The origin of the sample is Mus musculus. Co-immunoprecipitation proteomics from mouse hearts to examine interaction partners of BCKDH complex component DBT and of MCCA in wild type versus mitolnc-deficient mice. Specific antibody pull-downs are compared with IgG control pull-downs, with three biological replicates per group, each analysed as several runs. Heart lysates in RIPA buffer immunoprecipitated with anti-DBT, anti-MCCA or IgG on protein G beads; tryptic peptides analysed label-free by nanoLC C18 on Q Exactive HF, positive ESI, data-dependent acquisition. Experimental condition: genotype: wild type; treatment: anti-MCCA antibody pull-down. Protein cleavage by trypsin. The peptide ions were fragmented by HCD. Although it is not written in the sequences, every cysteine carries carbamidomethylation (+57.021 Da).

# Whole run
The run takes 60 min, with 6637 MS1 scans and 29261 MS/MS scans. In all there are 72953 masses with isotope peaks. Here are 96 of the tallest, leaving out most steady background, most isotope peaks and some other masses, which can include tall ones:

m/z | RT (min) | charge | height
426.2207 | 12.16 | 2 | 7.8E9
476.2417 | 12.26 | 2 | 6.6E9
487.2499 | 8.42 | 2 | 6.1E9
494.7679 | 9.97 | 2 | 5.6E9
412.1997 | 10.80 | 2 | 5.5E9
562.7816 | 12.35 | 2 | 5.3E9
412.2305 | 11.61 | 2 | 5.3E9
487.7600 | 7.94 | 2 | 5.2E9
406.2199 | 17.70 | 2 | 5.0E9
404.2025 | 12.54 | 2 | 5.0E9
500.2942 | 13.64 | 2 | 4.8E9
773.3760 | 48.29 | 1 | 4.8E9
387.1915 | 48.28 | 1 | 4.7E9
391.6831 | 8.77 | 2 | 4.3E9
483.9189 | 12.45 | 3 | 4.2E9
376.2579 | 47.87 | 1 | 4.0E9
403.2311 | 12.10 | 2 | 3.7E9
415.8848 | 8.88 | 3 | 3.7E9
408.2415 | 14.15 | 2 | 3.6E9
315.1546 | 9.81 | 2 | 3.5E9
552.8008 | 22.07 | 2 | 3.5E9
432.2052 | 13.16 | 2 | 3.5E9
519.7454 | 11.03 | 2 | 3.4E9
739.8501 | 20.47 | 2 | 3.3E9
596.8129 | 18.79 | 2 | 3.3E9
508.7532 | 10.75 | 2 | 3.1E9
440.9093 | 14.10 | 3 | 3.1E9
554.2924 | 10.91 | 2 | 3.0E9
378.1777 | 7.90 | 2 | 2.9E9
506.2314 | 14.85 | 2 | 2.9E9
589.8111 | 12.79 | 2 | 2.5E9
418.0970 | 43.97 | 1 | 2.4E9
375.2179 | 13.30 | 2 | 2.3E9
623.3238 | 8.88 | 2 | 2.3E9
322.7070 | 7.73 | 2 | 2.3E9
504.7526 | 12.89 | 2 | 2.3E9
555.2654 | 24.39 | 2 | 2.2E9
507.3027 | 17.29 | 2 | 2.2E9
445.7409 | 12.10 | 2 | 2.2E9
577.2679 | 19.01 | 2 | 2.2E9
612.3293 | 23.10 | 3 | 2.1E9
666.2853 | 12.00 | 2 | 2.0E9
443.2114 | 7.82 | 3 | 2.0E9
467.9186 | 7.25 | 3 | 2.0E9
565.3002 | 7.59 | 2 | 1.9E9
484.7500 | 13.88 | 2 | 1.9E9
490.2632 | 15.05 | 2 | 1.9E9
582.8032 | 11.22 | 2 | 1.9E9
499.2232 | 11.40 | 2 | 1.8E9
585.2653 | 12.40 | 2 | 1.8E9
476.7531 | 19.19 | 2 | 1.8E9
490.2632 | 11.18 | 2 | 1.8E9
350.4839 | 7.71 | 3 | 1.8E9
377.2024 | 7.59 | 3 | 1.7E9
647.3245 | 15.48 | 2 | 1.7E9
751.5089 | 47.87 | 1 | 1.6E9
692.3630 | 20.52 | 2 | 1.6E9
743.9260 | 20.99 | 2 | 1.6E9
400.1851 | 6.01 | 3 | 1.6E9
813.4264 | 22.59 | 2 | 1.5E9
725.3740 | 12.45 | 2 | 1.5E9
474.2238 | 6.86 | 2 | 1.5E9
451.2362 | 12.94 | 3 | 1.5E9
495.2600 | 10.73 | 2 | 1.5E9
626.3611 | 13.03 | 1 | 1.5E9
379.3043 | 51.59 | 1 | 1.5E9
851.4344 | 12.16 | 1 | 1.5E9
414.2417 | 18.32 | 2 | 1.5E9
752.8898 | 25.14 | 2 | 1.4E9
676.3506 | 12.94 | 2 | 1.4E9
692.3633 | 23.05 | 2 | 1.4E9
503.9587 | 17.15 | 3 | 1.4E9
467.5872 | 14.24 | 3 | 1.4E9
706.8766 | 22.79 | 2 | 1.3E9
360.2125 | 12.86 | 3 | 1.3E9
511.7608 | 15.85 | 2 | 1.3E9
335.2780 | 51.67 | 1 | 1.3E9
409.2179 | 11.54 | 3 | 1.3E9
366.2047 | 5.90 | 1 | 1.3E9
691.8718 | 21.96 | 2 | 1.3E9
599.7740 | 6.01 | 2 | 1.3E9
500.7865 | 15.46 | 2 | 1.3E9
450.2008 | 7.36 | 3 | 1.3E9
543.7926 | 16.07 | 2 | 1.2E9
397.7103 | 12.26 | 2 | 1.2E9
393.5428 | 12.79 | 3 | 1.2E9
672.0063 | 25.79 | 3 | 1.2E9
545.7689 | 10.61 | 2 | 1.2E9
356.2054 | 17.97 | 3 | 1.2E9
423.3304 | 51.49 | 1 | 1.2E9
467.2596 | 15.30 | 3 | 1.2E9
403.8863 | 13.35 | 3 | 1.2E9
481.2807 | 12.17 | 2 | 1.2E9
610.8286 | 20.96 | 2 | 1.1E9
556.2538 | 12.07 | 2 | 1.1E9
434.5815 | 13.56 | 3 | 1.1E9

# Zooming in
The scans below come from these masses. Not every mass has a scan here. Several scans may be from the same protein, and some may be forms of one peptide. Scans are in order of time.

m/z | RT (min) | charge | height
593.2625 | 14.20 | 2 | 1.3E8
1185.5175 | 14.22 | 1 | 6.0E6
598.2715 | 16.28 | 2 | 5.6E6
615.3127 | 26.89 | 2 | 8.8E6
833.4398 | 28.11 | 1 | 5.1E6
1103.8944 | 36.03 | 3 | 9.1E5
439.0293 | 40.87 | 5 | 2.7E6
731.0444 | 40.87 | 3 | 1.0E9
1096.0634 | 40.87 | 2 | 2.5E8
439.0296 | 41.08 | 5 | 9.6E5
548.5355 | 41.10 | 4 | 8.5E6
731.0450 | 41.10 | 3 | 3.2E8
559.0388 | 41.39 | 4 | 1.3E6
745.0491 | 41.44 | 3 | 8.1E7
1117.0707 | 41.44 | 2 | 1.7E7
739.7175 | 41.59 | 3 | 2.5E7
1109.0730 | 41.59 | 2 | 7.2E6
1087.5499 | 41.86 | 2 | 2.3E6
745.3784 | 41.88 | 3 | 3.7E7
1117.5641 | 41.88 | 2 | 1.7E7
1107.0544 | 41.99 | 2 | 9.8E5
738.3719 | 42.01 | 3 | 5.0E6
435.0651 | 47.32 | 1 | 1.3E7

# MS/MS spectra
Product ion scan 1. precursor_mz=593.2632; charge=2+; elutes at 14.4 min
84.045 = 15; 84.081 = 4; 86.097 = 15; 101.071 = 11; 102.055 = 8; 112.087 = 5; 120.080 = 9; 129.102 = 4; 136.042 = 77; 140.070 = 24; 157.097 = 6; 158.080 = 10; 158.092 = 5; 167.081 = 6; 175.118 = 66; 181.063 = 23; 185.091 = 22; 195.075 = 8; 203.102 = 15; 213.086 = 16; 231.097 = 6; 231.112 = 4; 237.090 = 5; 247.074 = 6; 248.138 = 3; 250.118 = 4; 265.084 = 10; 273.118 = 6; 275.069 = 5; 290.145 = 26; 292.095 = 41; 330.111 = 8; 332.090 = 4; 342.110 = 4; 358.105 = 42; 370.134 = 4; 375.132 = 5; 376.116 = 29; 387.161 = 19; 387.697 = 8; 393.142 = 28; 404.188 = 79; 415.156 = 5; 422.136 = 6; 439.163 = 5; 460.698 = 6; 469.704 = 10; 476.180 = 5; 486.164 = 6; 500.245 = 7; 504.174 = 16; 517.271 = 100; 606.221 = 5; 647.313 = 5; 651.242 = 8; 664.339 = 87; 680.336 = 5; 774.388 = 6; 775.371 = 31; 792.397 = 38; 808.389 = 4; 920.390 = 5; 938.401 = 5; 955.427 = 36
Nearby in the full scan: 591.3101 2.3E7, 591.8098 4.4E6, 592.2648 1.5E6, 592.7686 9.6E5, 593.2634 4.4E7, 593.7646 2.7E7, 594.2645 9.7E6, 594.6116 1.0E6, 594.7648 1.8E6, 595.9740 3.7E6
Peak identities: 175.12 -> y1 +R | 290.15 -> y2 +D | 404.19 -> y3 +N | 517.27 -> y4 +L | 664.34 -> y5 +F | 792.40 -> y6 +Q | 955.43 -> y7 +M[Dioxidation] | 231.10 -> b2 +ET | 158.09 -> y1-NH3 | 273.12 -> y2-NH3 | 387.16 -> y3-NH3 | 500.25 -> y4-NH3 | 647.31 -> y5-NH3 | 774.39 -> y6-H2O | 775.37 -> y6-NH3 | 387.70 -> y6-H2O^2 | 938.40 -> y7-NH3 | 469.70 -> y7-NH3^2 | 213.09 -> b2-H2O | 376.12 -> b3-H2O | 504.17 -> b4-H2O | 651.24 -> b5-H2O | 102.06 -> a1 | 203.10 -> a2 | 237.09 -> int. TM[Dioxidation]-CO | 247.07 -> int. TM[Dioxidation]-H2O | 265.08 -> int. TM[Dioxidation] | 292.10 -> int. M[Dioxidation]Q | 375.13 -> int. TM[Dioxidation]Q-H2O | 393.14 -> int. TM[Dioxidation]Q | 439.16 -> int. M[Dioxidation]QF | 84.05 -> immonium E-H2O | 86.10 -> immonium L/I | 101.07 -> immonium Q | 112.09 -> immonium R-NH3 | 120.08 -> immonium F
Best match: ETM[Dioxidation]QFLNDR 90%

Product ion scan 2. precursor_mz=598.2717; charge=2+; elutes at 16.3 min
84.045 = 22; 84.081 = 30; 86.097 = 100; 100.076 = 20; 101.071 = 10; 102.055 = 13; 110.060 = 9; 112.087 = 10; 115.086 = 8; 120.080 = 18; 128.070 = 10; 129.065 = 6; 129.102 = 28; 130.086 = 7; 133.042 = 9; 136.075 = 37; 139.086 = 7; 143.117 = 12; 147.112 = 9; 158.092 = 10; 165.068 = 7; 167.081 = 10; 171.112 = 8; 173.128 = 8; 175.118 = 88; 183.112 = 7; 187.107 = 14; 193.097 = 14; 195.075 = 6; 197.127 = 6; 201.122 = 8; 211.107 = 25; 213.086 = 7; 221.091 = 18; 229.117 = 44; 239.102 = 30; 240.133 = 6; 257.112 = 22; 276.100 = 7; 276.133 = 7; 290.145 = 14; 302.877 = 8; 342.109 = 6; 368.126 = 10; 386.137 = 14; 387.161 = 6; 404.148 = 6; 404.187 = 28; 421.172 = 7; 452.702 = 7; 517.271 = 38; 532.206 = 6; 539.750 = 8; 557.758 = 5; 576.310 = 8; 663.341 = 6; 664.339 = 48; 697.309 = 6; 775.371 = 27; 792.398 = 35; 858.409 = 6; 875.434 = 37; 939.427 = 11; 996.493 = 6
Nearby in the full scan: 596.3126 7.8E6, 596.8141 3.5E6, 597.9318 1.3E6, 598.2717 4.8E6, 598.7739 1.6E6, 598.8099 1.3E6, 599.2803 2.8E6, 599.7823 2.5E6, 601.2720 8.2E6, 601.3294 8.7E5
Relative to scan 1, the neutral mass is about 10.02 Da heavier. Shared peaks include that scan's y1, y2, y3, y4, y5 and y6.
Peak identities: 175.12 -> y1 +R | 290.15 -> y2 +D | 404.19 -> y3 +N | 517.27 -> y4 +L | 664.34 -> y5 +F | 792.40 -> y6 +Q | 939.43 -> y7 +M[Oxidation] | 257.11 -> b2 +[Delta:H(2)C(2)]-ET | 404.15 -> b3 +M[Oxidation] | 532.21 -> b4 +Q | 158.09 -> y1-NH3 | 387.16 -> y3-NH3 | 775.37 -> y6-NH3 | 875.43 -> y7-CH4SO | 239.10 -> b2-H2O | 386.14 -> b3-H2O | 128.07 -> a1 | 229.12 -> a2 | 276.10 -> int. M[Oxidation]Q | 276.13 -> int. QF | 84.05 -> immonium E-H2O | 86.10 -> immonium L/I | 101.07 -> immonium Q | 102.06 -> immonium E | 112.09 -> immonium R-NH3 | 120.08 -> immonium F
Best match: [Delta:H(2)C(2)]-ETM[Oxidation]QFLNDR 85%

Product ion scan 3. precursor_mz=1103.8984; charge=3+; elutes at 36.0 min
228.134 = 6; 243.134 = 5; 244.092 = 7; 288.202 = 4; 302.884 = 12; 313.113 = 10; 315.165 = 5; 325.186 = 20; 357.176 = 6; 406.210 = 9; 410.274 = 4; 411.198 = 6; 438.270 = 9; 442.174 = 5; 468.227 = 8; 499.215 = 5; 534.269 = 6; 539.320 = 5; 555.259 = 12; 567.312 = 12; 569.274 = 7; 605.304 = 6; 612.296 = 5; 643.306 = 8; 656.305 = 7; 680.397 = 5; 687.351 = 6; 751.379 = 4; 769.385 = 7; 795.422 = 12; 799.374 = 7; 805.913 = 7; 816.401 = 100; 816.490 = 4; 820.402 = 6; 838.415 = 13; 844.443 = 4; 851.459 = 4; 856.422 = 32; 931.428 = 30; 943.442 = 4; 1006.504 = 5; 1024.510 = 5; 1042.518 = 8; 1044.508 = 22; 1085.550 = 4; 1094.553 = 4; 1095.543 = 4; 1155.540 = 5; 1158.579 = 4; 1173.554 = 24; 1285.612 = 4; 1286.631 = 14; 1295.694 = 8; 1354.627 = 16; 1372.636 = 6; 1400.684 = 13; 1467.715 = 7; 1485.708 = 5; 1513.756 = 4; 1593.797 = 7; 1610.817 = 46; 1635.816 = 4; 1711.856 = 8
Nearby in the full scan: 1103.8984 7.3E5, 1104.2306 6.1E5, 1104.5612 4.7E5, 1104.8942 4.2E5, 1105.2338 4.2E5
Peak identities: 406.21 -> y3 +CVK | 534.27 -> y4 +Q | 605.30 -> y5 +A | 816.40 -> y7 +PN | 931.43 -> y8 +D | 1044.51 -> y9 +I | 1173.55 -> y10 +E | 1286.63 -> y11 +L | 1400.68 -> y12 +N | 1513.76 -> y13 +L | 1610.82 -> y14 +P | 805.91 -> y14^2 | 1711.86 -> y15 +T | 442.17 -> b4 | 555.26 -> b5 +I | 656.31 -> b6 +T | 856.42 -> b8 +TV | 943.44 -> b9 +S | 1042.52 -> b10 +V | 1285.61 -> b12 +NE | 1372.64 -> b13 +S | 1485.71 -> b14 +L | 799.37 -> y7-NH3 | 1155.54 -> y10-H2O | 1593.80 -> y14-NH3 | 838.42 -> b8-H2O | 1024.51 -> b10-H2O | 1354.63 -> b13-H2O | 1467.72 -> b14-H2O | 228.13 -> int. LN | 243.13 -> int. LE | 244.09 -> int. NE | 325.19 -> int. PLN | 357.18 -> int. NLE | 411.20 -> int. PNAQ | 438.27 -> int. PLNL | 468.23 -> int. PPCI | 567.31 -> int. PLNLE | 569.27 -> int. PPCIT | 680.40 -> int. PLNLEI
Best match: SPPCITTVSVNESLLTPLNLEIDPNAQCVK 99%

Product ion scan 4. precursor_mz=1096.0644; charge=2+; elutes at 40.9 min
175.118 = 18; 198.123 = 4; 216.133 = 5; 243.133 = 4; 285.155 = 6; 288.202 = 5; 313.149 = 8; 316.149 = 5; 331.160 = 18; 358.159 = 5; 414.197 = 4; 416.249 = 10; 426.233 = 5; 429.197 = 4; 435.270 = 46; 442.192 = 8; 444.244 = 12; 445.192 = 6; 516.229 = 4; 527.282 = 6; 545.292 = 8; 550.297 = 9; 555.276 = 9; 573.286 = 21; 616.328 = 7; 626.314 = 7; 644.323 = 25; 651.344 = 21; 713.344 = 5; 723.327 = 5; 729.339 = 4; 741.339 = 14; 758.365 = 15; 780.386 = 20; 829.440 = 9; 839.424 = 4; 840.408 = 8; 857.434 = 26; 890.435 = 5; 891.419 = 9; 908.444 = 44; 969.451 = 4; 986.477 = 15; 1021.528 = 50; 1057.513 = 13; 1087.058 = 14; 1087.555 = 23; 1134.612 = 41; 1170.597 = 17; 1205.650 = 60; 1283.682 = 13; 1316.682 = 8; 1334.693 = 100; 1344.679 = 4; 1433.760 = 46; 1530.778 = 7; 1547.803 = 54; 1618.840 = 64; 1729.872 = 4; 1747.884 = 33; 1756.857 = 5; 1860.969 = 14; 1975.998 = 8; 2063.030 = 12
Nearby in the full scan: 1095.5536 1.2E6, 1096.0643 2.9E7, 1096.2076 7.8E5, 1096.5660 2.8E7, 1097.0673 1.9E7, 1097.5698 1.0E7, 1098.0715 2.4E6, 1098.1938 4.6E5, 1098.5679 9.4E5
Peak identities: 175.12 -> y1 +R | 288.20 -> y2 +L | 435.27 -> y3 +F | 550.30 -> y4 +D | 651.34 -> y5 +T | 780.39 -> y6 +E | 908.44 -> y7 +Q | 1021.53 -> y8 +I | 1134.61 -> y9 +L | 1205.65 -> y10 +A | 1334.69 -> y11 +E | 1433.76 -> y12 +V | 1547.80 -> y13 +N | 1618.84 -> y14 +A | 1747.88 -> y15 +E | 1860.97 -> y16 +L | 1976.00 -> y17 +D | 2063.03 -> y18 +S | 216.13 -> b2 +KS | 331.16 -> b3 +D | 444.24 -> b4 +L | 573.29 -> b5 +E | 644.32 -> b6 +A | 758.37 -> b7 +N | 857.43 -> b8 +V | 986.48 -> b9 +E | 1057.51 -> b10 +A | 1170.60 -> b11 +L | 1283.68 -> b12 +I | 1756.86 -> b16 | 890.44 -> y7-H2O | 891.42 -> y7-NH3 | 1316.68 -> y11-H2O | 1530.78 -> y13-NH3 | 1729.87 -> y15-H2O | 198.12 -> b2-H2O | 313.15 -> b3-H2O | 426.23 -> b4-H2O | 555.28 -> b5-H2O | 626.31 -> b6-H2O | 741.34 -> b7-NH3 | 839.42 -> b8-H2O | 840.41 -> b8-NH3 | 969.45 -> b9-NH3 | 416.25 -> a4 | 545.29 -> a5 | 616.33 -> a6 | 829.44 -> a8 | 1087.06 -> prec-H2O^2 | 1087.56 -> prec-NH3^2 | 243.13 -> int. LE | 285.16 -> int. ANV | 316.15 -> int. SDL | 358.16 -> int. DLE | 414.20 -> int. EANV | 429.20 -> int. DLEA | 445.19 -> int. SDLE
Best match: KSDLEANVEALIQETDFLR 99%

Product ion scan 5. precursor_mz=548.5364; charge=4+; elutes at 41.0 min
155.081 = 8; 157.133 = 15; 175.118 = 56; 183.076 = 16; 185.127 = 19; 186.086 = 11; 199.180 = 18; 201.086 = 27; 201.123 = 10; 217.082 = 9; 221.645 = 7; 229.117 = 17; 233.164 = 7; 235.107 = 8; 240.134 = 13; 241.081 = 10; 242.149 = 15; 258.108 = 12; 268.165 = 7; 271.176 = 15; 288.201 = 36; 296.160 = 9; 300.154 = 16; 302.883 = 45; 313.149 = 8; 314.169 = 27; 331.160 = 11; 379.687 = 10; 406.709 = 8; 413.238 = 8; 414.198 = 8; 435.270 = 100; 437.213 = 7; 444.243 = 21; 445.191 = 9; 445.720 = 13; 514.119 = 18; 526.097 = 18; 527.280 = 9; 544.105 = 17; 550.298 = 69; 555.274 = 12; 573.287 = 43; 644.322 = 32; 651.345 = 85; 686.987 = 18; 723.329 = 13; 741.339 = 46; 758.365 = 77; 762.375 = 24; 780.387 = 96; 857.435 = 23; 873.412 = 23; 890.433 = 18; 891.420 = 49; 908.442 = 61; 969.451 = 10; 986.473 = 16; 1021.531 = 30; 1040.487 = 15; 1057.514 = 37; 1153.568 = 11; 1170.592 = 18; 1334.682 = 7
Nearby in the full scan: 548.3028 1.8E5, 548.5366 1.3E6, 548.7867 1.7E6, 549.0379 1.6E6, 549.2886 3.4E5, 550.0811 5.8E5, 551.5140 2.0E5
The same neutral mass as scan 4, in a different charge state and at about the same time. Recurring here: that scan's y2, y3, y4, y5, y6, y7, y8 and y11.
Peak identities: 175.12 -> y1 +R | 288.20 -> y2 +L | 435.27 -> y3 +F | 550.30 -> y4 +D | 651.35 -> y5 +T | 780.39 -> y6 +E | 908.44 -> y7 +Q | 1021.53 -> y8 +I | 1334.68 -> y11 +EAL | 331.16 -> b3 +KSD | 444.24 -> b4 +L | 573.29 -> b5 +E | 644.32 -> b6 +A | 758.37 -> b7 +N | 379.69 -> b7^2 | 857.44 -> b8 +V | 986.47 -> b9 +E | 1057.51 -> b10 +A | 1170.59 -> b11 +L | 271.18 -> y2-NH3 | 762.38 -> y6-H2O | 890.43 -> y7-H2O | 891.42 -> y7-NH3 | 445.72 -> y7-H2O^2 | 313.15 -> b3-H2O | 555.27 -> b5-H2O | 741.34 -> b7-NH3 | 969.45 -> b9-NH3 | 1040.49 -> b10-NH3 | 1153.57 -> b11-NH3 | 157.13 -> int. AL-CO | 183.08 -> int. EA-H2O | 185.13 -> int. AL | 186.09 -> int. AN | 201.09 -> int. EA | 201.12 -> int. DL-CO | 217.08 -> int. TD | 229.12 -> int. DL | 242.15 -> int. IQ | 258.11 -> int. QE | 296.16 -> int. LEA-H2O | 300.15 -> int. VEA | 314.17 -> int. LEA | 413.24 -> int. VEAL | 414.20 -> int. EANV | 445.19 -> int. SDLE
Best match: KSDLEANVEALIQETDFLR 99%

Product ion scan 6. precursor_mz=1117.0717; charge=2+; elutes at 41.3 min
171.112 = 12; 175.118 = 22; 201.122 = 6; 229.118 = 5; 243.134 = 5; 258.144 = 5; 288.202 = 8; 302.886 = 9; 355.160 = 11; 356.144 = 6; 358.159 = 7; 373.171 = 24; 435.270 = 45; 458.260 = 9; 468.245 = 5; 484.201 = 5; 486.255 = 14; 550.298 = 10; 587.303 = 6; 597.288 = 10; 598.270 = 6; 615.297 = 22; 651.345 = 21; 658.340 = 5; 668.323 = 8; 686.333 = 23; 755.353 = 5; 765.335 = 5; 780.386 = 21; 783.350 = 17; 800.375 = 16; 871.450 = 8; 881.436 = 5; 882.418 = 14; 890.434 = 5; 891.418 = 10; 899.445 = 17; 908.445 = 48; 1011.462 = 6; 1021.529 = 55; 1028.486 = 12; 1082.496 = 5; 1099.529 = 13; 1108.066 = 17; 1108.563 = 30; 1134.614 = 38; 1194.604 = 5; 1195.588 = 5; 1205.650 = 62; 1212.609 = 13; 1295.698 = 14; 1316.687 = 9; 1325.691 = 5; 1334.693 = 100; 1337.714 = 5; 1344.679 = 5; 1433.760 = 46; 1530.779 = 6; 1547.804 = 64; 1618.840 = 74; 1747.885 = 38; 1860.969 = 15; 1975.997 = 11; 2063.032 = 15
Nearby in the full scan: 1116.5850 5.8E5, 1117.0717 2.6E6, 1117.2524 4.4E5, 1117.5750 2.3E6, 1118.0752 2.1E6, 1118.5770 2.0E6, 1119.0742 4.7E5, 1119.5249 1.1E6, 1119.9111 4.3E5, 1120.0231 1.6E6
Against scan 5, the neutral mass is about 42.01 Da heavier. Shared peaks include that scan's y2, y3, y4, y5, y6, y7, y8 and y11. Shifted by that mass: scan 5's b3 to 373.17, b4 to 486.26, b5 to 615.30, b6 to 686.33, b7 to 800.38.
Peak identities: 175.12 -> y1 +R | 288.20 -> y2 +L | 435.27 -> y3 +F | 550.30 -> y4 +D | 651.35 -> y5 +T | 780.39 -> y6 +E | 908.45 -> y7 +Q | 1021.53 -> y8 +I | 1134.61 -> y9 +L | 1205.65 -> y10 +A | 1334.69 -> y11 +E | 1433.76 -> y12 +V | 1547.80 -> y13 +N | 1618.84 -> y14 +A | 1747.89 -> y15 +E | 1860.97 -> y16 +L | 1976.00 -> y17 +D | 2063.03 -> y18 +S | 171.11 -> b1 +[Acetyl]-K | 258.14 -> b2 +S | 373.17 -> b3 +D | 486.26 -> b4 +L | 615.30 -> b5 +E | 686.33 -> b6 +A | 800.38 -> b7 +N | 899.45 -> b8 +V | 1028.49 -> b9 +E | 1099.53 -> b10 +A | 1212.61 -> b11 +L | 1325.69 -> b12 +I | 890.43 -> y7-H2O | 891.42 -> y7-NH3 | 1316.69 -> y11-H2O | 1530.78 -> y13-NH3 | 355.16 -> b3-H2O | 356.14 -> b3-NH3 | 468.25 -> b4-H2O | 597.29 -> b5-H2O | 598.27 -> b5-NH3 | 668.32 -> b6-H2O | 783.35 -> b7-NH3 | 881.44 -> b8-H2O | 882.42 -> b8-NH3 | 1011.46 -> b9-NH3 | 1082.50 -> b10-NH3 | 1194.60 -> b11-H2O | 1195.59 -> b11-NH3 | 458.26 -> a4 | 587.30 -> a5 | 658.34 -> a6 | 871.45 -> a8 | 1108.07 -> prec-H2O^2 | 1108.56 -> prec-NH3^2 | 201.12 -> int. DL-CO | 229.12 -> int. DL | 243.13 -> int. LE | 358.16 -> int. DLE
Best match: [Acetyl]-KSDLEANVEALIQETDFLR 90%

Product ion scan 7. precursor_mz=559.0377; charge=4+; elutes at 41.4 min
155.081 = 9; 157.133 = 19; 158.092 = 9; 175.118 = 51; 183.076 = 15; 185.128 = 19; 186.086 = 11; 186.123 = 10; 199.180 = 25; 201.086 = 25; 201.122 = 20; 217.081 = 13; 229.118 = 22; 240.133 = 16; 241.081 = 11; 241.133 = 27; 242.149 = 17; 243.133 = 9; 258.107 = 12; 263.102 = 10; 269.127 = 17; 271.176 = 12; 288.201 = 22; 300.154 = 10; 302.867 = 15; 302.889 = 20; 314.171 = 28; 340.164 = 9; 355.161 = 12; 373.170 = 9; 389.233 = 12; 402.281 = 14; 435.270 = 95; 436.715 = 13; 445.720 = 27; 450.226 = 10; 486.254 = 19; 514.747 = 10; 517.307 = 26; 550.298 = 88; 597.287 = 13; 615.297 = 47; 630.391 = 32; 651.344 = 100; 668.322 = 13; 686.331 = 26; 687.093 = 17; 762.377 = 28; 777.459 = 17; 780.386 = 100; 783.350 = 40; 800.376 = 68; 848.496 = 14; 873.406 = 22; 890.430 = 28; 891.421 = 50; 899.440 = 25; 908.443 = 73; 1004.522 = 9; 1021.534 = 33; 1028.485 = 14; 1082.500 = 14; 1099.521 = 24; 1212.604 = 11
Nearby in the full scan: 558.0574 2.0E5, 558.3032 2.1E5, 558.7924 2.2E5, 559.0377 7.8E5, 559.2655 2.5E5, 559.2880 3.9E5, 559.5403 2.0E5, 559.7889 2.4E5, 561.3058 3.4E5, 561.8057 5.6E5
Same neutral mass as scan 6, in a different charge state and at about the same time. The peaks in common include that scan's y1, y2, y3, y4, y5, y6, y7 and y8.
Peak identities: 175.12 -> y1 +R | 288.20 -> y2 +L | 435.27 -> y3 +F | 550.30 -> y4 +D | 651.34 -> y5 +T | 780.39 -> y6 +E | 908.44 -> y7 +Q | 1021.53 -> y8 +I | 373.17 -> b3 +[Acetyl]-KSD | 486.25 -> b4 +L | 615.30 -> b5 +E | 686.33 -> b6 +A | 800.38 -> b7 +N | 899.44 -> b8 +V | 450.23 -> b8^2 | 1028.49 -> b9 +E | 514.75 -> b9^2 | 1099.52 -> b10 +A | 1212.60 -> b11 +L | 158.09 -> y1-NH3 | 271.18 -> y2-NH3 | 762.38 -> y6-H2O | 890.43 -> y7-H2O | 891.42 -> y7-NH3 | 445.72 -> y7-H2O^2 | 240.13 -> b2-H2O | 355.16 -> b3-H2O | 597.29 -> b5-H2O | 668.32 -> b6-H2O | 783.35 -> b7-NH3 | 1082.50 -> b10-NH3 | 157.13 -> int. AL-CO | 183.08 -> int. EA-H2O | 185.13 -> int. AL | 186.09 -> int. AN | 201.09 -> int. EA | 201.12 -> int. DL-CO | 217.08 -> int. TD | 229.12 -> int. DL | 242.15 -> int. IQ | 243.13 -> int. LE | 258.11 -> int. QE | 263.10 -> int. DF | 300.15 -> int. VEA | 314.17 -> int. LEA
Best match: [Acetyl]-KSDLEANVEALIQETDFLR 90%

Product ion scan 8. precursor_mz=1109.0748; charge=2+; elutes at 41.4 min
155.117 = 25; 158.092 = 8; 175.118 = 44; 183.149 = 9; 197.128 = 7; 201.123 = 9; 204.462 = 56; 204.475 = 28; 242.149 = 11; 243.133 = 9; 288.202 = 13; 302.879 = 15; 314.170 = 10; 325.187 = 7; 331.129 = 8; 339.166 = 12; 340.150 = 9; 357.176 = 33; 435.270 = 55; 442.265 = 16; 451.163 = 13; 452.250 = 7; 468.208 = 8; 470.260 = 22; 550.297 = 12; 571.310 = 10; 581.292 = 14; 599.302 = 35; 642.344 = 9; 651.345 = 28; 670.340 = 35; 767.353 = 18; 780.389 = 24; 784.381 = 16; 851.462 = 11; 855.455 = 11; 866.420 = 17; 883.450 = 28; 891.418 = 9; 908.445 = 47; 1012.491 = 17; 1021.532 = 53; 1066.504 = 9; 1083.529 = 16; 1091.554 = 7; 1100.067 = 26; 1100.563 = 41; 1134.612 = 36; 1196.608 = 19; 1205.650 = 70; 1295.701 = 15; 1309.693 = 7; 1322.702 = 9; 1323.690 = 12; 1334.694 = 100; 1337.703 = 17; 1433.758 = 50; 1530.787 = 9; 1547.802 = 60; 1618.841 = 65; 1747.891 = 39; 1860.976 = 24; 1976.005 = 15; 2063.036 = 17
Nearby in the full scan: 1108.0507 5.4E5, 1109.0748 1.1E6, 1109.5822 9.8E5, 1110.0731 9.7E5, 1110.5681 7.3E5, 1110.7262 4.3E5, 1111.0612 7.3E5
Against scan 5, this peptide measures about 26.02 Da heavier. Recurring here: scan 5's y2, y3, y4, y5, y6, y7, y8 and y11. Moved by the same mass: scan 5's b3 to 357.18, b4 to 470.26, b5 to 599.30, b6 to 670.34, b7 to 784.38.
Peak identities: 175.12 -> y1 +R | 288.20 -> y2 +L | 435.27 -> y3 +F | 550.30 -> y4 +D | 651.35 -> y5 +T | 780.39 -> y6 +E | 908.45 -> y7 +Q | 1021.53 -> y8 +I | 1134.61 -> y9 +L | 1205.65 -> y10 +A | 1334.69 -> y11 +E | 1433.76 -> y12 +V | 1547.80 -> y13 +N | 1618.84 -> y14 +A | 1747.89 -> y15 +E | 1860.98 -> y16 +L | 1976.01 -> y17 +D | 2063.04 -> y18 +S | 155.12 -> b1 +[Delta:H(2)C(2)]-K | 242.15 -> b2 +S | 357.18 -> b3 +D | 470.26 -> b4 +L | 599.30 -> b5 +E | 670.34 -> b6 +A | 784.38 -> b7 +N | 883.45 -> b8 +V | 1012.49 -> b9 +E | 1083.53 -> b10 +A | 1196.61 -> b11 +L | 1309.69 -> b12 +I | 158.09 -> y1-NH3 | 891.42 -> y7-NH3 | 1530.79 -> y13-NH3 | 339.17 -> b3-H2O | 340.15 -> b3-NH3 | 452.25 -> b4-H2O | 581.29 -> b5-H2O | 767.35 -> b7-NH3 | 866.42 -> b8-NH3 | 1066.50 -> b10-NH3 | 442.27 -> a4 | 571.31 -> a5 | 642.34 -> a6 | 855.46 -> a8 | 1100.07 -> prec-H2O^2 | 1100.56 -> prec-NH3^2 | 243.13 -> int. LE | 314.17 -> int. LEA
Best match: [Delta:H(2)C(2)]-KSDLEANVEALIQETDFLR 90%

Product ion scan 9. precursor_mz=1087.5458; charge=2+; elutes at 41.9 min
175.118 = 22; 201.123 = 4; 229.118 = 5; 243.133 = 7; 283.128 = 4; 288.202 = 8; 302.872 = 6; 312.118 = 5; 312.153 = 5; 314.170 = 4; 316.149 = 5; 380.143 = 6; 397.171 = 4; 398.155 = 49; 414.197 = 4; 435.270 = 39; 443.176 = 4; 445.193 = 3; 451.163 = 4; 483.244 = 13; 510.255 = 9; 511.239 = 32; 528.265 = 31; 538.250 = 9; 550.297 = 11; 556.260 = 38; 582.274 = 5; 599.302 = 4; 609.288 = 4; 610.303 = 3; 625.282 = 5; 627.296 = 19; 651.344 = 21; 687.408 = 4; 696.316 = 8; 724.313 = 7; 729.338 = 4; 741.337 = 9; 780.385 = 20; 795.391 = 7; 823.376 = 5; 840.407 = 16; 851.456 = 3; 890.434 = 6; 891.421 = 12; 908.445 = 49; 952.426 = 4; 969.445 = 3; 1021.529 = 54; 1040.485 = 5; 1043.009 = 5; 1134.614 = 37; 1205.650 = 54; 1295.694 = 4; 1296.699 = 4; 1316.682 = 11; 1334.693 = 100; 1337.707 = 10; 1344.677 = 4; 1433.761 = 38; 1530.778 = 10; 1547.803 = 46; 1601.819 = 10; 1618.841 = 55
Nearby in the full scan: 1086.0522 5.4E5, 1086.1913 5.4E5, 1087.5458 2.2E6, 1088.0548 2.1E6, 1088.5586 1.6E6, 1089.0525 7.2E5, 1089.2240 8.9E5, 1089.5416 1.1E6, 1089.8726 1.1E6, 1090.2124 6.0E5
Peak identities: none made
Best match: unidentified

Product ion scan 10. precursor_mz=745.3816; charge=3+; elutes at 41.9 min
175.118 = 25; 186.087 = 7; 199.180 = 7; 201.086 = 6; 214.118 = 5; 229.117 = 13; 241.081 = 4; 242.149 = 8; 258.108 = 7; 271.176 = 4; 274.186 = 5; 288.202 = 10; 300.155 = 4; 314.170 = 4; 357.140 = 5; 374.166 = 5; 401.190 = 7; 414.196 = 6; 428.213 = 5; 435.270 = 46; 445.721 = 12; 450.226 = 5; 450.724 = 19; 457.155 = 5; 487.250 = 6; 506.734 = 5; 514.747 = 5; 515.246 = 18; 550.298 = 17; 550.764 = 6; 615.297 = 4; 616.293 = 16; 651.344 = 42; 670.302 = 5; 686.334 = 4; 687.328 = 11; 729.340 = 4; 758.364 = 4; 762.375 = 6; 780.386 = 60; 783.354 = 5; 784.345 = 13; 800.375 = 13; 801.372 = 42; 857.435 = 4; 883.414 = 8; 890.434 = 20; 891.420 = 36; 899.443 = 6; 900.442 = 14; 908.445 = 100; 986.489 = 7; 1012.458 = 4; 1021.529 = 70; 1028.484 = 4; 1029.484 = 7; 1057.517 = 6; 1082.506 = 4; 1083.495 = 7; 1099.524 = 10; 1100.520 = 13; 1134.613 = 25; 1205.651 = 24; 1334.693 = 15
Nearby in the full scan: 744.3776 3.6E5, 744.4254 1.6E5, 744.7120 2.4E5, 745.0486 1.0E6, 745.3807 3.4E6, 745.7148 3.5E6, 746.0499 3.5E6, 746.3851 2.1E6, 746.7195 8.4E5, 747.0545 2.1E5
Against scan 5, the neutral mass is about 43.01 Da heavier. The peaks in common include that scan's y2, y3, y4, y5, y6, y7, y8 and y11. Shifted by that mass: scan 5's b3 to 374.17, b4 to 487.25, b5 to 616.29, b6 to 687.33, b7 to 801.37.
Peak identities: 175.12 -> y1 +R | 288.20 -> y2 +L | 435.27 -> y3 +F | 550.30 -> y4 +D | 651.34 -> y5 +T | 780.39 -> y6 +E | 908.45 -> y7 +Q | 1021.53 -> y8 +I | 1134.61 -> y9 +L | 1205.65 -> y10 +A | 1334.69 -> y11 +E | 374.17 -> b3 +[Carbamyl]-KSD | 487.25 -> b4 +L | 616.29 -> b5 +E | 687.33 -> b6 +A | 801.37 -> b7 +N | 401.19 -> b7^2 | 900.44 -> b8 +V | 450.72 -> b8^2 | 1029.48 -> b9 +E | 515.25 -> b9^2 | 1100.52 -> b10 +A | 550.76 -> b10^2 | 271.18 -> y2-NH3 | 762.38 -> y6-H2O | 890.43 -> y7-H2O | 891.42 -> y7-NH3 | 445.72 -> y7-H2O^2 | 357.14 -> b3-NH3 | 670.30 -> b6-NH3 | 783.35 -> b7-H2O | 784.35 -> b7-NH3 | 883.41 -> b8-NH3 | 1012.46 -> b9-NH3 | 506.73 -> b9-NH3^2 | 1082.51 -> b10-H2O | 1083.50 -> b10-NH3 | 186.09 -> int. AN | 201.09 -> int. EA | 214.12 -> int. NV | 229.12 -> int. DL | 242.15 -> int. IQ | 258.11 -> int. QE | 300.16 -> int. VEA | 314.17 -> int. LEA | 414.20 -> int. EANV | 428.21 -> int. LEAN
Best match: [Carbamyl]-KSDLEANVEALIQETDFLR 90%

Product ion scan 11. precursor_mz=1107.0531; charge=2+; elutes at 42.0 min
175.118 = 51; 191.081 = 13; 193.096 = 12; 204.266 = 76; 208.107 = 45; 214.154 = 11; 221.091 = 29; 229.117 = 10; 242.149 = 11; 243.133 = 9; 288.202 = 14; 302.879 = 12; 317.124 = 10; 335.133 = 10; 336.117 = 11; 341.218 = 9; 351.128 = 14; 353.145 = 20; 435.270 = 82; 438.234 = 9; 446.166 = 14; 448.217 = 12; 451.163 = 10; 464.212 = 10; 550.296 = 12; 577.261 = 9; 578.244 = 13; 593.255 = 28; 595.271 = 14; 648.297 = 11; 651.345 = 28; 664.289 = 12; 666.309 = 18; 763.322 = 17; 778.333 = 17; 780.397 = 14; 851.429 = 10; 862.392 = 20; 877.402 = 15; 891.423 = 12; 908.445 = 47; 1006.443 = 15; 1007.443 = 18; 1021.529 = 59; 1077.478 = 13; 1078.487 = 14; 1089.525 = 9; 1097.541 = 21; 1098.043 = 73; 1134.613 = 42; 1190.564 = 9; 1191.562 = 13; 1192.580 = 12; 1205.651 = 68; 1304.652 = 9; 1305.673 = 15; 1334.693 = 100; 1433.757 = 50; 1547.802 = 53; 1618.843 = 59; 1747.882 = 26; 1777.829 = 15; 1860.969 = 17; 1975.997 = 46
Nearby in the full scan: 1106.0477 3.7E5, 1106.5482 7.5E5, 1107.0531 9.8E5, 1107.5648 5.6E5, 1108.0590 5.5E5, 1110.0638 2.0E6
Against scan 5, this peptide measures about 21.98 Da heavier. Shared peaks include scan 5's y1, y2, y3, y4, y5, y7, y8 and y11. Shifted by that mass: scan 5's b3 to 353.15, b5 to 595.27, b6 to 666.31, b11 to 1192.58.
Peak identities: 175.12 -> y1 +R | 288.20 -> y2 +L | 435.27 -> y3 +F | 550.30 -> y4 +D | 651.35 -> y5 +T | 908.45 -> y7 +QE | 1021.53 -> y8 +I | 1134.61 -> y9 +L | 1205.65 -> y10 +A | 1334.69 -> y11 +E | 1433.76 -> y12 +V | 1547.80 -> y13 +N | 1618.84 -> y14 +A | 1747.88 -> y15 +E | 1860.97 -> y16 +L | 353.15 -> b3 +KSD[Cation:Na] | 595.27 -> b5 +LE | 666.31 -> b6 +A | 1192.58 -> b11 | 1305.67 -> b12 +I | 891.42 -> y7-NH3 | 335.13 -> b3-H2O | 336.12 -> b3-NH3 | 448.22 -> b4-H2O | 577.26 -> b5-H2O | 578.24 -> b5-NH3 | 648.30 -> b6-H2O | 763.32 -> b7-NH3 | 862.39 -> b8-NH3 | 1098.04 -> prec-H2O^2 | 214.15 -> int. IQ-CO | 229.12 -> int. VE | 242.15 -> int. IQ | 243.13 -> int. LE
Best match: KSDLEANVEALIQETDFLR plus a sodium ion in place of a proton (+21.982 Da), site not determined 90%

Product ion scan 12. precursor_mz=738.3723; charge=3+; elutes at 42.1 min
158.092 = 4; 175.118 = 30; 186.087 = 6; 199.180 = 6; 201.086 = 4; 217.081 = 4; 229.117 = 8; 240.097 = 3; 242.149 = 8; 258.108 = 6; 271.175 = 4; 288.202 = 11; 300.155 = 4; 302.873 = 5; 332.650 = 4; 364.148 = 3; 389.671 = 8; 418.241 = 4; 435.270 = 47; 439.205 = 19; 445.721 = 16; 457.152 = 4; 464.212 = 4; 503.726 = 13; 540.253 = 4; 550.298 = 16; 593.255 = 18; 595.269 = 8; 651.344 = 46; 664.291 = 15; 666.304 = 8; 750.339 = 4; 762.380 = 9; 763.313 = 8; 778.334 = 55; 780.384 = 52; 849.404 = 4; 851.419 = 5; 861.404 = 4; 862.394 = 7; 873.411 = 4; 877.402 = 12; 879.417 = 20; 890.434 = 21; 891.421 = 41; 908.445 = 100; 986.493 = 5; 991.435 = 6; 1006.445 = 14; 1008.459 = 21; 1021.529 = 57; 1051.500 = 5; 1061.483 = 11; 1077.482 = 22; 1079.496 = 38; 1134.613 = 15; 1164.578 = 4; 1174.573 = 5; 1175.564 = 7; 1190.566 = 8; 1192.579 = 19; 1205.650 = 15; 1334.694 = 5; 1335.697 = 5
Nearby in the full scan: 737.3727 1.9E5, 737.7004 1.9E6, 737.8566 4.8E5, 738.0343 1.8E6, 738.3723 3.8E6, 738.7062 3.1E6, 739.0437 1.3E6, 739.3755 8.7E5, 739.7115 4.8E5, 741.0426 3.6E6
The same neutral mass as scan 11, in a different charge state and at about the same time. A modification may sit on another residue here, which would move the fragments between the two sites. The peaks in common include that scan's y3, y4, y5, y7, y8, y9, y10 and y11.
Peak identities: 175.12 -> y1 +R | 288.20 -> y2 +L | 435.27 -> y3 +F | 550.30 -> y4 +D | 651.34 -> y5 +T | 780.38 -> y6 +E | 908.45 -> y7 +Q | 1021.53 -> y8 +I | 1134.61 -> y9 +L | 1205.65 -> y10 +A | 1334.69 -> y11 +E | 595.27 -> b5 | 666.30 -> b6 +A | 879.42 -> b8 +NV | 1008.46 -> b9 +E | 1079.50 -> b10 +A | 540.25 -> b10^2 | 1192.58 -> b11 +L | 158.09 -> y1-NH3 | 271.18 -> y2-NH3 | 418.24 -> y3-NH3 | 762.38 -> y6-H2O | 890.43 -> y7-H2O | 891.42 -> y7-NH3 | 445.72 -> y7-H2O^2 | 861.40 -> b8-H2O | 862.39 -> b8-NH3 | 991.44 -> b9-NH3 | 1061.48 -> b10-H2O | 1174.57 -> b11-H2O | 851.42 -> a8 | 1051.50 -> a10 | 1164.58 -> a11 | 186.09 -> int. AN | 201.09 -> int. EA | 217.08 -> int. TD | 229.12 -> int. DL | 240.10 -> int. QE-H2O | 242.15 -> int. IQ | 258.11 -> int. QE | 300.16 -> int. VEA | 364.15 -> int. TDF | 1335.70 -> y11 13C
Best match: KSDLEANVEALIQETDFLR with a sodium ion in place of a proton (+21.982 Da) (unlocalised) 90%

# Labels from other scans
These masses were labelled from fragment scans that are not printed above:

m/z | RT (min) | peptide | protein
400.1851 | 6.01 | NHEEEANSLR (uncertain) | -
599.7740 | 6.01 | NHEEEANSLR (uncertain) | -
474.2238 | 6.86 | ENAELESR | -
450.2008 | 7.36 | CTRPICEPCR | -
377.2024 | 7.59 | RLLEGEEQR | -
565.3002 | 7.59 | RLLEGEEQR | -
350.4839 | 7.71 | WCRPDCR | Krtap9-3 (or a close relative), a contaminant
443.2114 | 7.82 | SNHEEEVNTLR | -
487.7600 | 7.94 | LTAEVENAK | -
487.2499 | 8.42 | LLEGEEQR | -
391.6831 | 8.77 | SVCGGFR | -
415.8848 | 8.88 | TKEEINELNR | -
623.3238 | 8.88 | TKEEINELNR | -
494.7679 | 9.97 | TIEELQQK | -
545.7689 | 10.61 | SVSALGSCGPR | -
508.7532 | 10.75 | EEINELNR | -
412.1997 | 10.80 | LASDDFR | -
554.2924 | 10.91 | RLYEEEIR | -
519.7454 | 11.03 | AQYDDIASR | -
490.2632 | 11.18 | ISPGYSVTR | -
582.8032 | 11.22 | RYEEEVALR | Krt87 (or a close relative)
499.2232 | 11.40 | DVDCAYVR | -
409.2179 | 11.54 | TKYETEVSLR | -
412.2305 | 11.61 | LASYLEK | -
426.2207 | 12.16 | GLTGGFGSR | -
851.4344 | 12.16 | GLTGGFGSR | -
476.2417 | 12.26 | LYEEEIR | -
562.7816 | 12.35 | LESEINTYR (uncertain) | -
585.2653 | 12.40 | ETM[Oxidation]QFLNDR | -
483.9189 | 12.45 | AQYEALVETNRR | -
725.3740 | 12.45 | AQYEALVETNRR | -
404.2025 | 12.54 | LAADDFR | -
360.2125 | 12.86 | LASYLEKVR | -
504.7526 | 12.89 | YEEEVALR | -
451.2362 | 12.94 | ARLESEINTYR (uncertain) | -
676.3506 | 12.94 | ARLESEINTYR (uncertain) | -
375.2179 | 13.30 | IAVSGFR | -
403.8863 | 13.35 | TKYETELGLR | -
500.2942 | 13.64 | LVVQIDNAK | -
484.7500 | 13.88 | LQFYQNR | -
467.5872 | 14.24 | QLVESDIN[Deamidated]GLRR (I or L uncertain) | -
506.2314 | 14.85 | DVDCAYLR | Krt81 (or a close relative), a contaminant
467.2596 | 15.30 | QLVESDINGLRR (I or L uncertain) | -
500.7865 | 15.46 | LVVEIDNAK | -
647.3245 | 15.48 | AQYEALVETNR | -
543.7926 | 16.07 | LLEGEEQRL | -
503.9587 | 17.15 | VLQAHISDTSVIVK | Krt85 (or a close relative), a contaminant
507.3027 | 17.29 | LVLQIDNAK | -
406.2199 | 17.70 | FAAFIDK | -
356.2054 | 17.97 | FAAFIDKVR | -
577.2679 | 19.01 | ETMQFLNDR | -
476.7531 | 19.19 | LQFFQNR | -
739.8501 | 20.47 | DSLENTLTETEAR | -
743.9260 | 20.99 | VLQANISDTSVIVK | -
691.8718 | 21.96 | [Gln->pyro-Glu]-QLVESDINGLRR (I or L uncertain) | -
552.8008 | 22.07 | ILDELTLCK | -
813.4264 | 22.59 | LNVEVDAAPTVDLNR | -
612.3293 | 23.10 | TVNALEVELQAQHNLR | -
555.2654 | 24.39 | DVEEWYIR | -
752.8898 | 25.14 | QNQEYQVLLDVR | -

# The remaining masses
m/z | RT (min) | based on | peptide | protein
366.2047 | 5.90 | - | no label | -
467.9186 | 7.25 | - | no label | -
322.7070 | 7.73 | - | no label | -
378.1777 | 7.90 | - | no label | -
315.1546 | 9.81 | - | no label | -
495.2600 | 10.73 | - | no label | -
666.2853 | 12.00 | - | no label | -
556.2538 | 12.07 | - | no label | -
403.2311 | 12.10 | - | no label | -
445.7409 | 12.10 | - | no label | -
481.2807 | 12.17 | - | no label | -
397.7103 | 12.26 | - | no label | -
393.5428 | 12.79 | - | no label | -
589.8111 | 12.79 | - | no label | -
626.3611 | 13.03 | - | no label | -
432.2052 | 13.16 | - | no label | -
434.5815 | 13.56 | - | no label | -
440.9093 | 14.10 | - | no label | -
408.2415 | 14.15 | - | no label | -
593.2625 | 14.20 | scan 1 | ETM[Dioxidation]QFLNDR | -
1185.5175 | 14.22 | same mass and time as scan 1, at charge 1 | ETM[Dioxidation]QFLNDR | -
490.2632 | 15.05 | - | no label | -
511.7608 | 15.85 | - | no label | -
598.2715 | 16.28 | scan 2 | [Delta:H(2)C(2)]-ETM[Oxidation]QFLNDR | -
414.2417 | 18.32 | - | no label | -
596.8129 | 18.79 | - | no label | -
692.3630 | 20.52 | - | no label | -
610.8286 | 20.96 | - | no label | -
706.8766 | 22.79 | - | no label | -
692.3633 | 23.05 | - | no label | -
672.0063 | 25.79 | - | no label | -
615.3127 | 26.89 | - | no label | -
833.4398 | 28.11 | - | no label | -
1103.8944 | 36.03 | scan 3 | SPPCITTVSVNESLLTPLNLEIDPNAQCVK | -
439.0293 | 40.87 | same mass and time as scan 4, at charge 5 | KSDLEANVEALIQETDFLR | -
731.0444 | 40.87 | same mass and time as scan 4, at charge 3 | KSDLEANVEALIQETDFLR | -
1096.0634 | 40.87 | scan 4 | KSDLEANVEALIQETDFLR | -
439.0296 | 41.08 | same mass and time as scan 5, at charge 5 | KSDLEANVEALIQETDFLR | -
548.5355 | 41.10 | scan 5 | KSDLEANVEALIQETDFLR | -
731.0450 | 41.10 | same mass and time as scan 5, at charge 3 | KSDLEANVEALIQETDFLR | -
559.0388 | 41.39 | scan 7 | [Acetyl]-KSDLEANVEALIQETDFLR | -
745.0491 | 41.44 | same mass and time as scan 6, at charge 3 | [Acetyl]-KSDLEANVEALIQETDFLR | -
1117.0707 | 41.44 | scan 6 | [Acetyl]-KSDLEANVEALIQETDFLR | -
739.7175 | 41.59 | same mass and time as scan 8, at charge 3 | [Delta:H(2)C(2)]-KSDLEANVEALIQETDFLR | -
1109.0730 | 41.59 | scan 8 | [Delta:H(2)C(2)]-KSDLEANVEALIQETDFLR | -
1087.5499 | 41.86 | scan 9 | no label | -
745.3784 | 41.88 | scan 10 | [Carbamyl]-KSDLEANVEALIQETDFLR | -
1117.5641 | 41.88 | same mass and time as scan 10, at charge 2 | [Carbamyl]-KSDLEANVEALIQETDFLR | -
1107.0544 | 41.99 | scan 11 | KSDLEANVEALIQETDFLR and a sodium ion in place of a proton (+21.982 Da), position not fixed by the fragments | -
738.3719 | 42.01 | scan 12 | KSDLEANVEALIQETDFLR with a sodium ion in place of a proton (+21.982 Da); the site is not settled | -
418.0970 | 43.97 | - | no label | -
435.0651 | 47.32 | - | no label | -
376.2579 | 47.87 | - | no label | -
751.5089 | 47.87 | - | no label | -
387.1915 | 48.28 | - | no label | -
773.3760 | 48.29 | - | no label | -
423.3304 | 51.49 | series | likely a PEG-type polymer or detergent, in a series with steps of C2H4O | -
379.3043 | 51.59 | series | likely a PEG-type polymer or detergent, in a series with steps of C2H4O | -
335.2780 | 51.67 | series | likely a PEG-type polymer or detergent, in a series with steps of C2H4O | -